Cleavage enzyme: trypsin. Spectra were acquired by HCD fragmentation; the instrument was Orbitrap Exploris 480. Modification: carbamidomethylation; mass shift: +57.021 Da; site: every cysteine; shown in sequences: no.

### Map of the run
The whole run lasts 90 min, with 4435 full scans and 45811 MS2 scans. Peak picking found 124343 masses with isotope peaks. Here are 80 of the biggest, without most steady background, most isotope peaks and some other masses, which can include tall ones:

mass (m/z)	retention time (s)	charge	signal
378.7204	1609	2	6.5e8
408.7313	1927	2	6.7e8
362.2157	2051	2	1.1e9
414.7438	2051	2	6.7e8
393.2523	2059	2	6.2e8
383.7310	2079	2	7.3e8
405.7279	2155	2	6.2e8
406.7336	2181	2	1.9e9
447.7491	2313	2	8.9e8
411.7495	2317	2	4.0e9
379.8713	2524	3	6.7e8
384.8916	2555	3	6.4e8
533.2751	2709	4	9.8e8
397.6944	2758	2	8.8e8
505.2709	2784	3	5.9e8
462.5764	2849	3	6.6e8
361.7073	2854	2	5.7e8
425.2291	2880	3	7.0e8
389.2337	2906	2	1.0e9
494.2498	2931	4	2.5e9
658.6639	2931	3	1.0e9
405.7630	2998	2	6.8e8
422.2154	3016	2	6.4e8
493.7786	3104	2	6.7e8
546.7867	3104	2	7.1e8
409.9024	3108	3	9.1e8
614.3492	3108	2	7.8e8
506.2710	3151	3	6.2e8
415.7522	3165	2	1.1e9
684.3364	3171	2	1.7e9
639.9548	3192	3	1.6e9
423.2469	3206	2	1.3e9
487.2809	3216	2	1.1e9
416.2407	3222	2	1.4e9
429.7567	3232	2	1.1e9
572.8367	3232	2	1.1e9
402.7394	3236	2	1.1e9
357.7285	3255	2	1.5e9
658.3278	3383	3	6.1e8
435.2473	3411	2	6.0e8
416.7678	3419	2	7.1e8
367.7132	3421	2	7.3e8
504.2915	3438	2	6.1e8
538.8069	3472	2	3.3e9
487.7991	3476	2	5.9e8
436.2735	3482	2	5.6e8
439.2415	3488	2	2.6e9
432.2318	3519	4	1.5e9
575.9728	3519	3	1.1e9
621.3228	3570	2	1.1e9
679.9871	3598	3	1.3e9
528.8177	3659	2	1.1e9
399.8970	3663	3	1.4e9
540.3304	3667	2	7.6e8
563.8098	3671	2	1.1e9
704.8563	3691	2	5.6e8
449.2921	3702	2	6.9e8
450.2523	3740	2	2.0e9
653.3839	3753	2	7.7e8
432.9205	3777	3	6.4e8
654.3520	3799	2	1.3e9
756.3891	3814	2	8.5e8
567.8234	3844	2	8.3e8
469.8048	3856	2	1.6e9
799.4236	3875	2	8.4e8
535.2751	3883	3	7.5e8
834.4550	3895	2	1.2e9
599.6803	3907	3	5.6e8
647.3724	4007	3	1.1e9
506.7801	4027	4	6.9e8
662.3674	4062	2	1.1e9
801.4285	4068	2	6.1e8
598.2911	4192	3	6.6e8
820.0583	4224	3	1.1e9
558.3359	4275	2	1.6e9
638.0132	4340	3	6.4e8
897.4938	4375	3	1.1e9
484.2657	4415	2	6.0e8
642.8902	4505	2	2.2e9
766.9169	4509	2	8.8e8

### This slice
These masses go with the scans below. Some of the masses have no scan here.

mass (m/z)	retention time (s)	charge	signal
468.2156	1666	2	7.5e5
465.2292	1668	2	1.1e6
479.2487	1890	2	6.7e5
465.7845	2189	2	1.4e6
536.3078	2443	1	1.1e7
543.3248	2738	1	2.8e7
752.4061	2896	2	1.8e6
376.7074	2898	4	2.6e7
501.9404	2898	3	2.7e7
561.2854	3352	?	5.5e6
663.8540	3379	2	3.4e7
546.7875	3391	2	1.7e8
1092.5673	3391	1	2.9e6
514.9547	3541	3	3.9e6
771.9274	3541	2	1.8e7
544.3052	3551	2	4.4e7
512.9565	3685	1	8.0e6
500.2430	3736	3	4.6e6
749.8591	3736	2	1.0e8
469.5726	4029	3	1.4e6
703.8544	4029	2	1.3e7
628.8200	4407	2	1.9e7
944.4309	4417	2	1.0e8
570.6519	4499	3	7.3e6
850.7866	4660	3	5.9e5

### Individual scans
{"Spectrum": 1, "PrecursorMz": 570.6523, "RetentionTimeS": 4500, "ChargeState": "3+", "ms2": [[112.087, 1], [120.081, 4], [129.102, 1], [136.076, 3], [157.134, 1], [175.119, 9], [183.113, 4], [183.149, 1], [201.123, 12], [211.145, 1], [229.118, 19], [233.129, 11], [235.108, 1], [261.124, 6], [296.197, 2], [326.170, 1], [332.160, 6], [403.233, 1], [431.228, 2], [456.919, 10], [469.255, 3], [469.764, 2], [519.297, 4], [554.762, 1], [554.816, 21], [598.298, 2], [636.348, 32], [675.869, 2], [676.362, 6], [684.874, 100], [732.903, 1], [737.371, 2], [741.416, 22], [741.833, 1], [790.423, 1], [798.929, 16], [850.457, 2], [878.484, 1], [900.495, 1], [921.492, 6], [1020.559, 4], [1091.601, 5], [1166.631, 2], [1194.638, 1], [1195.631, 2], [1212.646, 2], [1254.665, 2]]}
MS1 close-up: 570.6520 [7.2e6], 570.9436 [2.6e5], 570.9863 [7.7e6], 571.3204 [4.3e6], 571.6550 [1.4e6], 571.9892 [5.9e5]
Likeliest peptide: LDLPYAVALREFFR
Match probability: 99%
Annotation: y1 = 175.119 | y3 = 469.255 | y4 = 598.298 | y7 2+ = 469.764 | y8 2+ = 519.297 | y9 2+ = 554.816 | y10 2+ = 636.348 | y11 2+ = 684.874 | y11 3+ = 456.919 | y12 2+ = 741.416 | y13 2+ = 798.929 | b2 = 229.118 | y5-NH3 = 737.371 | y6-NH3 = 850.457 | y7-NH3 = 921.492 | y8-NH3 = 1020.559 | y9-NH3 = 1091.601 | y10-NH3 = 1254.665 | y11-H2O 2+ = 675.869 | y11-NH3 2+ = 676.362 | y12-NH3 2+ = 732.903 | y13-NH3 2+ = 790.423 | a2 = 201.123 | int(LP-CO) = 183.149 | int(LP) = 211.145 | int(PY-CO) = 233.129 | int(YA) = 235.108 | int(PY) = 261.124 | int(DLP) = 326.170 | int(PYA) = 332.160 | int(PYAV) = 431.228 | imm R-NH3 = 112.087 | imm F = 120.081 | imm Y = 136.076

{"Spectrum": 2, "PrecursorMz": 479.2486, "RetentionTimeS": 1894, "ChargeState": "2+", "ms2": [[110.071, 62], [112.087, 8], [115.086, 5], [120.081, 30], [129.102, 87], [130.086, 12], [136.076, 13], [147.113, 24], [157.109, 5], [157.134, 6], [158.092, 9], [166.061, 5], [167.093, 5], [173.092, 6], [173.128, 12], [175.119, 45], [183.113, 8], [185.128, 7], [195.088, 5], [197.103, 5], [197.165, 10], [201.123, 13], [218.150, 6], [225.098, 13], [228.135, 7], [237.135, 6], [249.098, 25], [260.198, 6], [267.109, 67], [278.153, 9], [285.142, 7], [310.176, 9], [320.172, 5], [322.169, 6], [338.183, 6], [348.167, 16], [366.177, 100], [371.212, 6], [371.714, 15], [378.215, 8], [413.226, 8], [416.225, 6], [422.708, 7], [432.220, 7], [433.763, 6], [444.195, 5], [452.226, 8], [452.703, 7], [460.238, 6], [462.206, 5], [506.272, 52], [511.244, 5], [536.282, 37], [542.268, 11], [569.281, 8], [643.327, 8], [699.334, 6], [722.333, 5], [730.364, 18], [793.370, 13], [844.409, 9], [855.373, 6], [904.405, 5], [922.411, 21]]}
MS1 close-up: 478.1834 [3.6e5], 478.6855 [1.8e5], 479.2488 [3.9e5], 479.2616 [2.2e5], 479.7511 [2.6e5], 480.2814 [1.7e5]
Likeliest peptide: LNSHPAYR
Match probability: 90%
Annotation: y1 = 175.119 | y2 = 338.183 | y4 = 506.272 | y5 = 643.327 | y5 2+ = 322.169 | y6 = 730.364 | y7 = 844.409 | y7 2+ = 422.708 | b2 = 228.135 | b4 = 452.226 | y1-H2O = 157.109 | y1-NH3 = 158.092 | y2-H2O = 320.172 | imm H = 110.071 | imm R-NH3 = 112.087 | imm Y = 136.076

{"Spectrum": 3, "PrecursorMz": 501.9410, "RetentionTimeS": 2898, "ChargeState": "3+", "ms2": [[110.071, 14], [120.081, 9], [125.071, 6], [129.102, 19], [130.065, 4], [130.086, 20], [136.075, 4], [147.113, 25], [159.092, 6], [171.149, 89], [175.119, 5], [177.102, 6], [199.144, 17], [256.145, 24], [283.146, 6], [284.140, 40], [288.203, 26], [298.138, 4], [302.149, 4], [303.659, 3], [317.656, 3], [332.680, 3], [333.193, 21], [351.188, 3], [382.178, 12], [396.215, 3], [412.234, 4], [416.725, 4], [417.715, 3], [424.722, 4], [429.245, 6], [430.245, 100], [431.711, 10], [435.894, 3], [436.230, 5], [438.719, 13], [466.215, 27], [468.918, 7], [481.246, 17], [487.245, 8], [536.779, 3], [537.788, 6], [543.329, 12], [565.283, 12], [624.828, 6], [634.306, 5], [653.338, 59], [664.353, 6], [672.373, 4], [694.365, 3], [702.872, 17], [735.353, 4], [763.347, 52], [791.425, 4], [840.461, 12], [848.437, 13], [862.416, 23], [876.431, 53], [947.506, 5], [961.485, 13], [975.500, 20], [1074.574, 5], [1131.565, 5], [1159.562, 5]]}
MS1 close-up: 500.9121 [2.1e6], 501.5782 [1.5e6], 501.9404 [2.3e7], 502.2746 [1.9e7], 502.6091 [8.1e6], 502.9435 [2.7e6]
Likeliest peptide: VVGHRDPAEIPWK
Match probability: 99%
Annotation: y1 = 147.113 | y2 = 333.193 | y3 = 430.245 | y4 = 543.329 | y5 = 672.373 | y7 = 840.461 | y10 2+ = 624.828 | y11 2+ = 653.338 | y11 3+ = 435.894 | y12 2+ = 702.872 | y12 3+ = 468.918 | b2 = 199.144 | b6 = 664.353 | b6 2+ = 332.680 | b8 2+ = 416.725 | b9 = 961.485 | b9 2+ = 481.246 | b10 = 1074.574 | b10 2+ = 537.788 | y1-H2O = 129.102 | y1-NH3 = 130.086 | y3-H2O = 412.234 | y12-NH3 2+ = 694.365 | a2 = 171.149 | int(PW-CO) = 256.145 | int(PW) = 284.140 | int(PAE) = 298.138 | int(GHR) = 351.188 | int(GHRD) = 466.215 | imm H = 110.071 | imm W = 159.092 | y11 3+ iso1 = 436.230

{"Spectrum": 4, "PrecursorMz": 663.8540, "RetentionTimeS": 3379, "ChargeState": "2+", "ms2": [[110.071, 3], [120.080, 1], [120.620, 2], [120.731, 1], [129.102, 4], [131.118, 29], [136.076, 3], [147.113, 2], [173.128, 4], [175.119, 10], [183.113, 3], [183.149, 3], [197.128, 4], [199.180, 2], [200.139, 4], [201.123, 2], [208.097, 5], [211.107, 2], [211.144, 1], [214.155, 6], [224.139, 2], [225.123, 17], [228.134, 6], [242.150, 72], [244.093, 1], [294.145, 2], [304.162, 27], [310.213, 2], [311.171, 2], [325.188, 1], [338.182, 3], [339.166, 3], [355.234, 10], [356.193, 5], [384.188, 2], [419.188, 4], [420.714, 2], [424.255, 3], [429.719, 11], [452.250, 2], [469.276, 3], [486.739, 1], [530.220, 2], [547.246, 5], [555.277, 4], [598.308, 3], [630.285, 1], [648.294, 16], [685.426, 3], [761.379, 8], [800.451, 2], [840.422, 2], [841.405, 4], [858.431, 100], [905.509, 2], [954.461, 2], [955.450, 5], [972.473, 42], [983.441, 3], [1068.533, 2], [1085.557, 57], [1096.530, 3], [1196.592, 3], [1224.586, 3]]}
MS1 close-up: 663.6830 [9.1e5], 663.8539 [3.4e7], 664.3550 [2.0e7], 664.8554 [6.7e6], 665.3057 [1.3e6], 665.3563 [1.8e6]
Likeliest peptide: LQLNPLTQDER
Match probability: 99%
Annotation: y1 = 175.119 | y2 = 304.162 | y3 = 419.188 | y4 = 547.246 | y5 = 648.294 | y6 = 761.379 | y7 = 858.431 | y7 2+ = 429.719 | y8 = 972.473 | y8 2+ = 486.739 | y9 = 1085.557 | b2 = 242.150 | b3 = 355.234 | b4 = 469.276 | y4-NH3 = 530.220 | y5-H2O = 630.285 | y7-H2O = 840.422 | y7-NH3 = 841.405 | y7-H2O 2+ = 420.714 | y8-H2O = 954.461 | y8-NH3 = 955.450 | y9-NH3 = 1068.533 | y10-NH3 = 1196.592 | y10-H2O 2+ = 598.308 | b2-H2O = 224.139 | b2-NH3 = 225.123 | b4-NH3 = 452.250 | a2 = 214.155 | int(PL-CO) = 183.149 | int(LN-CO) = 200.139 | int(PL) = 211.144 | int(LN) = 228.134 | int(QD) = 244.093 | int(LNP) = 325.188 | int(QLN) = 356.193 | int(PLTQD) = 555.277

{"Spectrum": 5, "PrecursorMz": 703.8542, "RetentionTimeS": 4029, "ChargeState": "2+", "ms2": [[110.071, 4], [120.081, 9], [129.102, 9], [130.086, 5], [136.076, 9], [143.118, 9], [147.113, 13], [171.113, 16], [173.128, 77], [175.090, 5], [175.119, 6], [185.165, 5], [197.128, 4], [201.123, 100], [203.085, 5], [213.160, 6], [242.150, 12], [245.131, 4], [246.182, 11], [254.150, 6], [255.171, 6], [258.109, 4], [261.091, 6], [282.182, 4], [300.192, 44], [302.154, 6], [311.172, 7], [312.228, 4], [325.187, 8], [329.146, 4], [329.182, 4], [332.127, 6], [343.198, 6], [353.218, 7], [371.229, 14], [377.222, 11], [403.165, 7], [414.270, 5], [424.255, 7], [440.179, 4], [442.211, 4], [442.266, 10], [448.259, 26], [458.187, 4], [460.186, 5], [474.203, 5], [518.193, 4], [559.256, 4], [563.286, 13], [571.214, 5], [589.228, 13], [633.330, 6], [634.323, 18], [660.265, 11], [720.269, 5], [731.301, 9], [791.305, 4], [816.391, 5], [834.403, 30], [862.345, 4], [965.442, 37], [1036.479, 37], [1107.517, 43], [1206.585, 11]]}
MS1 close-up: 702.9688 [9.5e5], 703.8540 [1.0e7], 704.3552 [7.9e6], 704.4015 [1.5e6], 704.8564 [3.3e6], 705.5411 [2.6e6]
Likeliest peptide: SLVAAMEAADAMVK
Match probability: 99%
Annotation: y1 = 147.113 | y2 = 246.182 | y3 = 377.222 | y4 = 448.259 | y5 = 563.286 | y6 = 634.323 | y8 = 834.403 | y9 = 965.442 | y10 = 1036.479 | y11 = 1107.517 | y12 = 1206.585 | b2 = 201.123 | b3 = 300.192 | b4 = 371.229 | b5 = 442.266 | y1-H2O = 129.102 | y1-NH3 = 130.086 | y8-H2O = 816.391 | b3-H2O = 282.182 | b4-H2O = 353.218 | b5-H2O = 424.255 | a2 = 173.128 | a5 = 414.270 | int(VA-CO) = 143.118 | int(VA) = 171.113 | int(AM-CO) = 175.090 | int(LV-CO) = 185.165 | int(AM) = 203.085 | int(LV) = 213.160 | int(VAA) = 242.150 | int(AAD) = 258.109 | int(ME) = 261.091 | int(AMV) = 302.154 | int(AADA) = 329.146 | int(AME) = 332.127 | int(AAME) = 403.165

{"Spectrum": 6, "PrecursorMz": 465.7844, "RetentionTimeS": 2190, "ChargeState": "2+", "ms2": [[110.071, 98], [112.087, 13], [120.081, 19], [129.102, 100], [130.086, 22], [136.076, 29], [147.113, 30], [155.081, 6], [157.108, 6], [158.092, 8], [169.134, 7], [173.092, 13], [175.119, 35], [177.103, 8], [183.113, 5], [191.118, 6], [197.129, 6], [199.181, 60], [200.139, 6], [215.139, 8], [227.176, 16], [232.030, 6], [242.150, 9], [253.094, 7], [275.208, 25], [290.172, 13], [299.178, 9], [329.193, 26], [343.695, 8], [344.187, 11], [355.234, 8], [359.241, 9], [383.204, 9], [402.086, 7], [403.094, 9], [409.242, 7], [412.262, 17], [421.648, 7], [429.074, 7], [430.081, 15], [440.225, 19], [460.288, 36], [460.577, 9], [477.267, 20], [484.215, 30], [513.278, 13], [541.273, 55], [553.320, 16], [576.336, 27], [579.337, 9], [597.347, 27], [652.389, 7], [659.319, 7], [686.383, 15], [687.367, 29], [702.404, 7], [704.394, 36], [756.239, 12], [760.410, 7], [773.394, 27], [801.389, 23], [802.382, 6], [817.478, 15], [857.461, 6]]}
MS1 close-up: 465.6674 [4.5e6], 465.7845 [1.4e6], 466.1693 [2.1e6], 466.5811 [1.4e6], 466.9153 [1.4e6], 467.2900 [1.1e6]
Likeliest peptide: LLQVSDKK
Match probability: 99%
Annotation: y1 = 147.113 | y2 = 275.208 | y4 = 477.267 | y5 = 576.336 | y6 = 704.394 | y7 = 817.478 | y7 2+ = 409.242 | b2 = 227.176 | b3 = 355.234 | y1-H2O = 129.102 | y1-NH3 = 130.086 | y6-H2O = 686.383 | y6-NH3 = 687.367 | y6-H2O 2+ = 343.695 | y6-NH3 2+ = 344.187 | a2 = 199.181
Another precursor seems to contribute: RPTGEPYHTAIR [z=3] - y1 = 175.119 | y3 = 359.241 | y4 = 460.288 | b5 = 541.273 | y5 = 597.347 | y6 = 760.410 | b7 = 801.389 | y7 = 857.461

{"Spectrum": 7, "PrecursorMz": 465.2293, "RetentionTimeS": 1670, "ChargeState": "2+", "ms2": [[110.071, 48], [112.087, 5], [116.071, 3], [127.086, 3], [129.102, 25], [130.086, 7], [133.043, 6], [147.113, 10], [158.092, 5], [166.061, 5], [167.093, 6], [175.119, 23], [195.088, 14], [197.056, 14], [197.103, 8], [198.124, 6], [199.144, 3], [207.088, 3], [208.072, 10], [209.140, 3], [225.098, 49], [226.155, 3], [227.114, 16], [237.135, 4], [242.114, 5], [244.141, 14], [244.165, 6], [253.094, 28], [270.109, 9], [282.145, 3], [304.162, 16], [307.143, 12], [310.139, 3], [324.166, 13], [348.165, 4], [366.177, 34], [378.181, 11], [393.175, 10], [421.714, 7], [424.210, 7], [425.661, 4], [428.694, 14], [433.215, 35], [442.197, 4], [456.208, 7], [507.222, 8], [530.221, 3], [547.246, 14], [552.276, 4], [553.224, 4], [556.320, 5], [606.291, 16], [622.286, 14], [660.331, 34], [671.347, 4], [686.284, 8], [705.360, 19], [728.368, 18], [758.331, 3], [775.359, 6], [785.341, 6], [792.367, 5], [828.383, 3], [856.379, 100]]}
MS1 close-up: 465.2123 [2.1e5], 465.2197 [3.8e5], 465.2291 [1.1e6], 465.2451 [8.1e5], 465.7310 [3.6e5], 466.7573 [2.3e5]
Likeliest peptide: SHVVEACK
Match probability: 99%
Annotation: y1 = 147.113 | y2 = 307.143 | y3 = 378.181 | y4 = 507.222 | y5 = 606.291 | y6 = 705.360 | y7 2+ = 421.714 | b2 = 225.098 | b3 = 324.166 | b5 = 552.276 | y1-H2O = 129.102 | y1-NH3 = 130.086 | b2-H2O = 207.088 | a2 = 197.103 | imm H = 110.071 | imm C(cam) = 133.043

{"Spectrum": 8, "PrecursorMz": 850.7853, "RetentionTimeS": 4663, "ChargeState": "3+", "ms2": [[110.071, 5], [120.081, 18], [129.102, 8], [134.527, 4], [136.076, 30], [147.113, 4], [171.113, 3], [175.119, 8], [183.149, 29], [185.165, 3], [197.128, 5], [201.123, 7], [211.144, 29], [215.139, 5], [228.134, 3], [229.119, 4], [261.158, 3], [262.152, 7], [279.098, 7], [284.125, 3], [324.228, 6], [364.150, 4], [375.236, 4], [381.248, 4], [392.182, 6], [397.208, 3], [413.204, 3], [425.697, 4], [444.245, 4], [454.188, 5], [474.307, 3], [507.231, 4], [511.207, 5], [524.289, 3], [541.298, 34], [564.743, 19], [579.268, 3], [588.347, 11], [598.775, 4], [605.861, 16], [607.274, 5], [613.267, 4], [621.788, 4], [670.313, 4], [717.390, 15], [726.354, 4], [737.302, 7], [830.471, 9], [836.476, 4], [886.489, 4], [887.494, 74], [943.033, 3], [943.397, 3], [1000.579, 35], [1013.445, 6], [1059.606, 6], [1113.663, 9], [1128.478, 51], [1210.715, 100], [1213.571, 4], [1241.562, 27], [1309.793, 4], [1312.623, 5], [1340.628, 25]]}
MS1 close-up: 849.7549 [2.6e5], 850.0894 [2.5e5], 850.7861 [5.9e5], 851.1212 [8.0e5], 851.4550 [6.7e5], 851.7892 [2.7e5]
Likeliest peptide: GQMHGPELYDIVPLLGLENVLSR
Match probability: 99%
Annotation: y1 = 175.119 | y2 = 262.152 | y3 = 375.236 | y4 = 474.307 | y5 = 588.347 | y6 = 717.390 | y7 = 830.471 | y8 = 887.494 | y9 = 1000.579 | y10 = 1113.663 | y11 = 1210.715 | y11 2+ = 605.861 | y12 = 1309.793 | b4 = 454.188 | b5 = 511.207 | b7 = 737.302 | b8 2+ = 425.697 | b9 = 1013.445 | b9 2+ = 507.231 | b10 = 1128.478 | b10 2+ = 564.743 | b11 = 1241.562 | b12 = 1340.628 | a11 = 1213.571 | int(LG) = 171.113 | int(PL-CO) = 183.149 | int(VP) = 197.128 | int(LS) = 201.123 | int(PL) = 211.144 | int(DI) = 229.119 | int(YD) = 279.098 | int(GPE) = 284.125 | int(PLL) = 324.228 | int(PLLG) = 381.248 | int(LYD) = 392.182 | int(GPEL) = 397.208 | imm H = 110.071 | imm Y = 136.076

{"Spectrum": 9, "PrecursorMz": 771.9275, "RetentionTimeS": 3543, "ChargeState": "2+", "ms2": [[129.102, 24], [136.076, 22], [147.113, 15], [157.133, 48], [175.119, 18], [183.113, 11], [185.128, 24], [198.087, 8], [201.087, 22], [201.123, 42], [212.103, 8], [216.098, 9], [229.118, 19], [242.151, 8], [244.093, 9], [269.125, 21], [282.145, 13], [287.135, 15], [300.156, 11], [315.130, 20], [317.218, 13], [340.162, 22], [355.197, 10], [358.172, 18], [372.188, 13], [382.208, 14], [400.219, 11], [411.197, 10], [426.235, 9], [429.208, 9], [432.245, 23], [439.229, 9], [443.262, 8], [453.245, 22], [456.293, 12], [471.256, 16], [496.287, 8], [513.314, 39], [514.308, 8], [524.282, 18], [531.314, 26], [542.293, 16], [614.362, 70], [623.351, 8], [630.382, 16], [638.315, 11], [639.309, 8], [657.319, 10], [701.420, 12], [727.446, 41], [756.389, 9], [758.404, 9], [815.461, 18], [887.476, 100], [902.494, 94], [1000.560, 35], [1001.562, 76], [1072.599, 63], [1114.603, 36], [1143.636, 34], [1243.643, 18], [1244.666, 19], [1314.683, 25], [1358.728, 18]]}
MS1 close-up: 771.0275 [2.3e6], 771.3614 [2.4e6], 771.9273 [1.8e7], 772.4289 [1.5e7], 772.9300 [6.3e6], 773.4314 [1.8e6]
Likeliest peptide: ALGGTAAVSNAVVDAVK
Match probability: 99%
Annotation: y1 = 147.113 | y3 = 317.218 | y4 = 432.245 | y5 = 531.314 | y6 = 630.382 | y7 = 701.420 | y8 = 815.461 | y9 = 902.494 | y10 = 1001.562 | y11 = 1072.599 | y12 = 1143.636 | y15 = 1358.728 | b2 = 185.128 | b3 = 242.151 | b5 = 400.219 | b6 = 471.256 | b7 = 542.293 | y1-H2O = 129.102 | b5-H2O = 382.208 | b6-H2O = 453.245 | b7-H2O = 524.282 | b8-H2O = 623.351 | a2 = 157.133 | a6 = 443.262 | int(GGT-H2O) = 198.087 | int(GGT) = 216.098 | int(GGTA) = 287.135 | int(AVSN) = 372.188

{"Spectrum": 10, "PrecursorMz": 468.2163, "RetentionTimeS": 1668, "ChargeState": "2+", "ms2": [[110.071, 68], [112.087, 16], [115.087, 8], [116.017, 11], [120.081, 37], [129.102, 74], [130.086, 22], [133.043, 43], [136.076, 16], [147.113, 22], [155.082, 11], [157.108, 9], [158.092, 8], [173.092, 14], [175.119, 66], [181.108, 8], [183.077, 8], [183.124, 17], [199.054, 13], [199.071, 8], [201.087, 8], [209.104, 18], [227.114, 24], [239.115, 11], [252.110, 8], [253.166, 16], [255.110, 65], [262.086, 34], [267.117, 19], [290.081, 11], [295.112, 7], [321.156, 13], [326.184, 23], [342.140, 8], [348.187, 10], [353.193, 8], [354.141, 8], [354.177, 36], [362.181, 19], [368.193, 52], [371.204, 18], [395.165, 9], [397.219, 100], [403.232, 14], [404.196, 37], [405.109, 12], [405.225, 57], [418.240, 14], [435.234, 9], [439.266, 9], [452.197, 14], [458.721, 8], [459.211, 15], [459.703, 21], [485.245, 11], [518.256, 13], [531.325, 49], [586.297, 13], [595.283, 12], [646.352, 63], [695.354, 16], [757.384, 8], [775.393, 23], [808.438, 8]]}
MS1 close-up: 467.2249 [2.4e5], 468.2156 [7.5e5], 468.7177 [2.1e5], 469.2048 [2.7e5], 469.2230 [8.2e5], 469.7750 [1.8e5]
Likeliest peptide: CEDIRDK
Match probability: 99%
Annotation: y1 = 147.113 | y3 = 418.240 | y4 = 531.325 | y5 = 646.352 | y6 = 775.393 | b2 = 290.081 | b3 = 405.109 | b6 2+ = 395.165 | y1-H2O = 129.102 | y1-NH3 = 130.086 | y6-H2O = 757.384 | a1 = 133.043 | a2 = 262.086 | precursor-H2O 2+ = 459.211 | precursor-NH3 2+ = 459.703 | imm R-NH3 = 112.087

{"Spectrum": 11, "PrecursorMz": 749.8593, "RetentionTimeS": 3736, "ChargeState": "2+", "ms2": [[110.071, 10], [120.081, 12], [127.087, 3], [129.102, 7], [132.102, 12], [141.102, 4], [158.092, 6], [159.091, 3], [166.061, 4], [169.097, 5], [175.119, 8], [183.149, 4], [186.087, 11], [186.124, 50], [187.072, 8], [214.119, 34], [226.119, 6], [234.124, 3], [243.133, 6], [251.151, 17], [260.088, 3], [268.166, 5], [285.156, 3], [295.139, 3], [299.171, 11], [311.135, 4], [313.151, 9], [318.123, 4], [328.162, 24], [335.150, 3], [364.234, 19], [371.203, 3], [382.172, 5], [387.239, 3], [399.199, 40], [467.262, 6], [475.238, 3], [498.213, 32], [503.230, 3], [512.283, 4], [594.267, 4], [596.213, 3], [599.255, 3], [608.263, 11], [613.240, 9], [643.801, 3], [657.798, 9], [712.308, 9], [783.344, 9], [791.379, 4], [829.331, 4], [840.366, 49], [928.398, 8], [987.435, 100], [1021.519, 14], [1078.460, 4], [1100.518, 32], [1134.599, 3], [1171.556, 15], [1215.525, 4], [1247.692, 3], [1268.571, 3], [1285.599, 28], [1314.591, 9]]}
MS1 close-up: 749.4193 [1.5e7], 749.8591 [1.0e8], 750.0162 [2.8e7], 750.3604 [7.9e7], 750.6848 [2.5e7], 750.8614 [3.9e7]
Likeliest peptide: NVNAIFGAVDYCR
Match probability: 99%
Annotation: y1 = 175.119 | y2 = 335.150 | y3 = 498.213 | y4 = 613.240 | y5 = 712.308 | y6 = 783.344 | y7 = 840.366 | y8 = 987.435 | y9 = 1100.518 | y10 = 1171.556 | y11 = 1285.599 | b2 = 214.119 | b3 = 328.162 | b4 = 399.199 | b5 = 512.283 | y1-NH3 = 158.092 | y2-NH3 = 318.123 | y4-NH3 = 596.213 | y11-NH3 = 1268.571 | b3-NH3 = 311.135 | b4-NH3 = 382.172 | a2 = 186.124 | a4 = 371.203 | int(NA) = 186.087 | int(VNA) = 285.156 | int(NAI) = 299.171 | imm F = 120.081
Another precursor seems to contribute: LHLIPSGILYEDK [z=2] - b2 = 251.151 | b3 = 364.234 | y9 = 1021.519 | y10 = 1134.599 | y11 = 1247.692

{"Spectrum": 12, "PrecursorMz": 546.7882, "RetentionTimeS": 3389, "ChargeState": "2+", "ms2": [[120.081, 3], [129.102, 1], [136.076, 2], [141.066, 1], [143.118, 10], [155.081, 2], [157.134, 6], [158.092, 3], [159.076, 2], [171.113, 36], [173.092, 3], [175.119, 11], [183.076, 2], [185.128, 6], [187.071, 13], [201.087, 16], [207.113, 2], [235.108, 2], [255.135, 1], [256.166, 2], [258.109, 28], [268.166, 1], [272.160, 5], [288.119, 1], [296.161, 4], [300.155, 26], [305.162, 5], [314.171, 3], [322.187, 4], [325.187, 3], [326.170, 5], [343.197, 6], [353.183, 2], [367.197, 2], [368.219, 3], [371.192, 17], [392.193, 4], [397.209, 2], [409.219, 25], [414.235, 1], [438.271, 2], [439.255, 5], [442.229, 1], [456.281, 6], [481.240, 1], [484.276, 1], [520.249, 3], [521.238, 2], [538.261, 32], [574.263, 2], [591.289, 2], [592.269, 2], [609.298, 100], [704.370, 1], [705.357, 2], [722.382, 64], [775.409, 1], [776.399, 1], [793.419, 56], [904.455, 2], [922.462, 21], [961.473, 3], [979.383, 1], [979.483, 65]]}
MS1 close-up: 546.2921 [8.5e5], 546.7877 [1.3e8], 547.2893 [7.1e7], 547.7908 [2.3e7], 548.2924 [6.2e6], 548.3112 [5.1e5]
Likeliest peptide: LGEALAESFR
Match probability: 99%
Annotation: y1 = 175.119 | y2 = 322.187 | y3 = 409.219 | y4 = 538.261 | y5 = 609.298 | y6 = 722.382 | y7 = 793.419 | y8 = 922.462 | y9 = 979.483 | b2 = 171.113 | b3 = 300.155 | b4 = 371.192 | b5 = 484.276 | y1-NH3 = 158.092 | y2-NH3 = 305.162 | y3-NH3 = 392.193 | y4-H2O = 520.249 | y4-NH3 = 521.238 | y5-H2O = 591.289 | y5-NH3 = 592.269 | y6-H2O = 704.370 | y6-NH3 = 705.357 | y7-H2O = 775.409 | y7-NH3 = 776.399 | y8-H2O = 904.455 | y9-H2O = 961.473 | y9-H2O 2+ = 481.240 | b4-H2O = 353.183 | a2 = 143.118 | a3 = 272.160 | a4 = 343.197 | a5 = 456.281 | int(AL-CO) = 157.134 | int(GE-CO) = 159.076 | int(EA-CO) = 173.092 | int(EA-H2O) = 183.076 | int(AL) = 185.128 | int(GE) = 187.071 | int(EA) = 201.087 | int(SF-CO) = 207.113 | int(SF) = 235.108 | int(ALA) = 256.166 | int(GEA) = 258.109 | int(AES) = 288.119 | int(EAL-H2O) = 296.161 | int(EAL) = 314.171 | imm F = 120.081

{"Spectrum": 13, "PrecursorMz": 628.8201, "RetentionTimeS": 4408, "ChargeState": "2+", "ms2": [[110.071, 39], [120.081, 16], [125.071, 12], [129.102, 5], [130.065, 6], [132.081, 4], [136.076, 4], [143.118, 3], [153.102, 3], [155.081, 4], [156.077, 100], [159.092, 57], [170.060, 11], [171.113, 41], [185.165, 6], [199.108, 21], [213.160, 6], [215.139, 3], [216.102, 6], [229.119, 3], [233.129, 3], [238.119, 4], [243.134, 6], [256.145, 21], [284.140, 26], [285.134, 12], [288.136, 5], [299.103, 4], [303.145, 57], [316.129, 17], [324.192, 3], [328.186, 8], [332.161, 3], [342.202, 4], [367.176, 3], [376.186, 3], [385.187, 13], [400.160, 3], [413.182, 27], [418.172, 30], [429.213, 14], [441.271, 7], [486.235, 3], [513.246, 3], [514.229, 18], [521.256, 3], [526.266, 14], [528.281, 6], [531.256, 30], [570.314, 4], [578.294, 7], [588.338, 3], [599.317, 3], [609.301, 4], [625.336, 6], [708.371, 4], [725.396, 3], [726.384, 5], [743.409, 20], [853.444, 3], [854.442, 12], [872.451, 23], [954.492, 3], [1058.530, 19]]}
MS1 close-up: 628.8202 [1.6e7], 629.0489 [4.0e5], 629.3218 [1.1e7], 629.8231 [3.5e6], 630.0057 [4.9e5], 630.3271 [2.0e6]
Likeliest peptide: TPWELVIDFH
Match probability: 99%
Annotation: y1 = 156.077 | y2 = 303.145 | y3 = 418.172 | y4 = 531.256 | y6 = 743.409 | y7 = 872.451 | y8 = 1058.530 | y9 2+ = 578.294 | b2 = 199.108 | b3 = 385.187 | b4 = 514.229 | b6 = 726.384 | b8 = 954.492 | y2-H2O = 285.134 | y3-H2O = 400.160 | y4-H2O = 513.246 | y6-H2O = 725.396 | y7-H2O = 854.442 | b3-H2O = 367.176 | b5-H2O = 609.301 | b6-H2O = 708.371 | a2 = 171.113 | a4 = 486.235 | int(LV-CO) = 185.165 | int(LV) = 213.160 | int(EL-CO) = 215.139 | int(ID) = 229.119 | int(EL) = 243.134 | int(PW-CO) = 256.145 | int(PW) = 284.140 | int(WE-CO) = 288.136 | int(WE) = 316.129 | int(ELV-H2O) = 324.192 | int(VID) = 328.186 | int(ELV) = 342.202 | int(IDF) = 376.186 | int(PWE) = 413.182 | int(WEL) = 429.213 | int(LVID) = 441.271 | int(PWEL) = 526.266 | int(WELV) = 528.281 | int(PWELV) = 625.336 | imm H = 110.071 | imm F = 120.081 | imm W = 159.092

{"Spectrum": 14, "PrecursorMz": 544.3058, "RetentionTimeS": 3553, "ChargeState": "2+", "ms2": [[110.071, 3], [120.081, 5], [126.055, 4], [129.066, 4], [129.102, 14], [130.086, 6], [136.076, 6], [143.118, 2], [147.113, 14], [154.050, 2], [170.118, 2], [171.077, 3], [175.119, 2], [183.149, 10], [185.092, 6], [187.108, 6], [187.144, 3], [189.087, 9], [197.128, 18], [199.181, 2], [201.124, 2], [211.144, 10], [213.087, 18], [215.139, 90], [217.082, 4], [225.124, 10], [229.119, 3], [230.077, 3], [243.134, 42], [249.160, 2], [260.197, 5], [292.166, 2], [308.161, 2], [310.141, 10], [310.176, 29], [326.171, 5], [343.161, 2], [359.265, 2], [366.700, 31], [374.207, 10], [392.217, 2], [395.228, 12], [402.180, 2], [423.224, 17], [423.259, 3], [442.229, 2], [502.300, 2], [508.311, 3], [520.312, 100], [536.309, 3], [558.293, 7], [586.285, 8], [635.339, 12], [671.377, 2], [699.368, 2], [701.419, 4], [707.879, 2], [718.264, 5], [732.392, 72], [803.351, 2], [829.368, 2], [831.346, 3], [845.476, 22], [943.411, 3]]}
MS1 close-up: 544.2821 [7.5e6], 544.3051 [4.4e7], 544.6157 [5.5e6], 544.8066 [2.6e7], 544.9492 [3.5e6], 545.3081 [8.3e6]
Likeliest peptide: EILPDPIYK
Match probability: 99%
Annotation: y1 = 147.113 | y2 = 310.176 | y3 = 423.259 | y4 = 520.312 | y5 = 635.339 | y6 = 732.392 | y6 2+ = 366.700 | y7 = 845.476 | b2 = 243.134 | y1-H2O = 129.102 | y1-NH3 = 130.086 | y2-H2O = 292.166 | y4-H2O = 502.300 | b2-H2O = 225.124 | a2 = 215.139 | int(LP-CO) = 183.149 | int(PD-CO) = 185.092 | int(LP) = 211.144 | int(PD) = 213.087 | int(PDP) = 310.141 | int(LPD) = 326.171 | int(PIY) = 374.207 | int(LPDP) = 423.224 | int(PDPIY) = 586.285 | imm Y = 136.076

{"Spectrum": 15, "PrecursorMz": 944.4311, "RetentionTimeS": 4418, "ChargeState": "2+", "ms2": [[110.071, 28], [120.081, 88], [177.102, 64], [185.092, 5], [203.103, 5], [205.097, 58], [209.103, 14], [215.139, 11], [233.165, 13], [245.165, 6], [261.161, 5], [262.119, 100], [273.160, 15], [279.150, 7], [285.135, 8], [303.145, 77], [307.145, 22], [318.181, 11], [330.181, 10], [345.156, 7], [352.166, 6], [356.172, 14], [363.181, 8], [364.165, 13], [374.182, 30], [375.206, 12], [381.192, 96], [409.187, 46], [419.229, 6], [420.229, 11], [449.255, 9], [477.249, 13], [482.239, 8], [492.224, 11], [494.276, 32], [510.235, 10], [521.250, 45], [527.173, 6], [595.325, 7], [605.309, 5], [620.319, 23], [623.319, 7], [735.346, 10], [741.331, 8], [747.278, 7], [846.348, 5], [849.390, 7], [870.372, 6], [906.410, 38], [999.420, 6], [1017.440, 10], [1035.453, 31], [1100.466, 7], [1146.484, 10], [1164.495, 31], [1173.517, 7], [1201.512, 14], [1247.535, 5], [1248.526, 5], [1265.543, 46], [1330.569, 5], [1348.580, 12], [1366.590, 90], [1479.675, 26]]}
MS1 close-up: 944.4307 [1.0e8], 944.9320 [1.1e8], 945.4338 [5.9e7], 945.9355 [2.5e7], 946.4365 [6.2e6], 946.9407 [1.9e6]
Likeliest peptide: GFGFITTEEGNDVFAHF
Match probability: 99%
Annotation: y2 = 303.145 | y3 = 374.182 | y4 = 521.250 | y5 = 620.319 | y6 = 735.346 | y7 = 849.390 | y8 = 906.410 | y9 = 1035.453 | y10 = 1164.495 | y11 = 1265.543 | y12 = 1366.590 | y13 = 1479.675 | b2 = 205.097 | b3 = 262.119 | b4 = 409.187 | b6 = 623.319 | y2-H2O = 285.135 | y3-H2O = 356.172 | y9-H2O = 1017.440 | y10-H2O = 1146.484 | y11-H2O = 1247.535 | y11-NH3 = 1248.526 | y12-H2O = 1348.580 | b6-H2O = 605.309 | a2 = 177.102 | a4 = 381.192 | a6 = 595.325 | int(TT-H2O) = 185.092 | int(TT) = 203.103 | int(AH) = 209.103 | int(IT) = 215.139 | int(FI-CO) = 233.165 | int(FI) = 261.161 | int(GFI) = 318.181 | int(FGF) = 352.166 | int(GFIT) = 419.229 | imm H = 110.071 | imm F = 120.081

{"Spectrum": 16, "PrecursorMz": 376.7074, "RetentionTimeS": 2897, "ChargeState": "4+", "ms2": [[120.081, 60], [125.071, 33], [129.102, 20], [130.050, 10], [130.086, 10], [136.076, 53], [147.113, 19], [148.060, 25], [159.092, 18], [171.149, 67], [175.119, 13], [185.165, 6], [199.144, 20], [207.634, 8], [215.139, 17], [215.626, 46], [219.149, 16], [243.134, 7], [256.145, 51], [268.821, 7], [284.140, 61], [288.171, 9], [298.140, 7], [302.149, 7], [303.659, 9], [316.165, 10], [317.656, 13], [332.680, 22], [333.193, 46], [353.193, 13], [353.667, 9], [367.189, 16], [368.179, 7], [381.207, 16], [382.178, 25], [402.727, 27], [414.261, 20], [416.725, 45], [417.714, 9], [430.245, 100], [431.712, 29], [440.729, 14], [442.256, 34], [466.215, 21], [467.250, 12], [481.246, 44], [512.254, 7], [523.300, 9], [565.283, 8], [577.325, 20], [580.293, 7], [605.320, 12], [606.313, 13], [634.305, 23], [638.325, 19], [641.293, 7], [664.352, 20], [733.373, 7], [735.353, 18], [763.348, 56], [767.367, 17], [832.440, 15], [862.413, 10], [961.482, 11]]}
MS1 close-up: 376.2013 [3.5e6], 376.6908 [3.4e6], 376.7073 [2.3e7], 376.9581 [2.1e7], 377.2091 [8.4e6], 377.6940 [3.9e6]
Same neutral mass as scan 3, in a different charge state and at about the same time. Shared peaks include scan 3's b6, b6 2+, b8 2+, b9, b9 2+, y1, y2 and y3.
Likeliest peptide: VVGHRDPAEIPWK
Match probability: 99%
Annotation: y1 = 147.113 | y2 = 333.193 | y3 = 430.245 | y3 2+ = 215.626 | b2 = 199.144 | b6 = 664.352 | b6 2+ = 332.680 | b7 2+ = 381.207 | b8 = 832.440 | b8 2+ = 416.725 | b9 = 961.482 | b9 2+ = 481.246 | y1-H2O = 129.102 | y1-NH3 = 130.086 | y2-NH3 = 316.165 | a2 = 171.149 | int(PAE) = 298.140 | int(GHRD) = 466.215 | imm W = 159.092

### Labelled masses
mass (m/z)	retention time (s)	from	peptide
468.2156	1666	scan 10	CEDIRDK
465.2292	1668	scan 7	SHVVEACK
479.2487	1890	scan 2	LNSHPAYR
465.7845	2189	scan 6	LLQVSDKK
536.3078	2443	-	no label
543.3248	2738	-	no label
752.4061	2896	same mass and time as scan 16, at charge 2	VVGHRDPAEIPWK
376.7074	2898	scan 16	VVGHRDPAEIPWK
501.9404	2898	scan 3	VVGHRDPAEIPWK
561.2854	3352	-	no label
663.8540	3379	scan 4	LQLNPLTQDER
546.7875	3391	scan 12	LGEALAESFR
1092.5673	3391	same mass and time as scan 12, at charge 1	LGEALAESFR
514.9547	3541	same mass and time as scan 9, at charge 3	ALGGTAAVSNAVVDAVK
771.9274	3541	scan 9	ALGGTAAVSNAVVDAVK
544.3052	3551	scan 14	EILPDPIYK
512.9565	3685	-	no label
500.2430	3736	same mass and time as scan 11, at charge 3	NVNAIFGAVDYCR
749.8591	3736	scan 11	NVNAIFGAVDYCR
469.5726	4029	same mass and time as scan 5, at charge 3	SLVAAMEAADAMVK
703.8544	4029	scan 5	SLVAAMEAADAMVK
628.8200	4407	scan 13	TPWELVIDFH
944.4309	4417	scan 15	GFGFITTEEGNDVFAHF
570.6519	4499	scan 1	LDLPYAVALREFFR
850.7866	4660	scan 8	GQMHGPELYDIVPLLGLENVLSR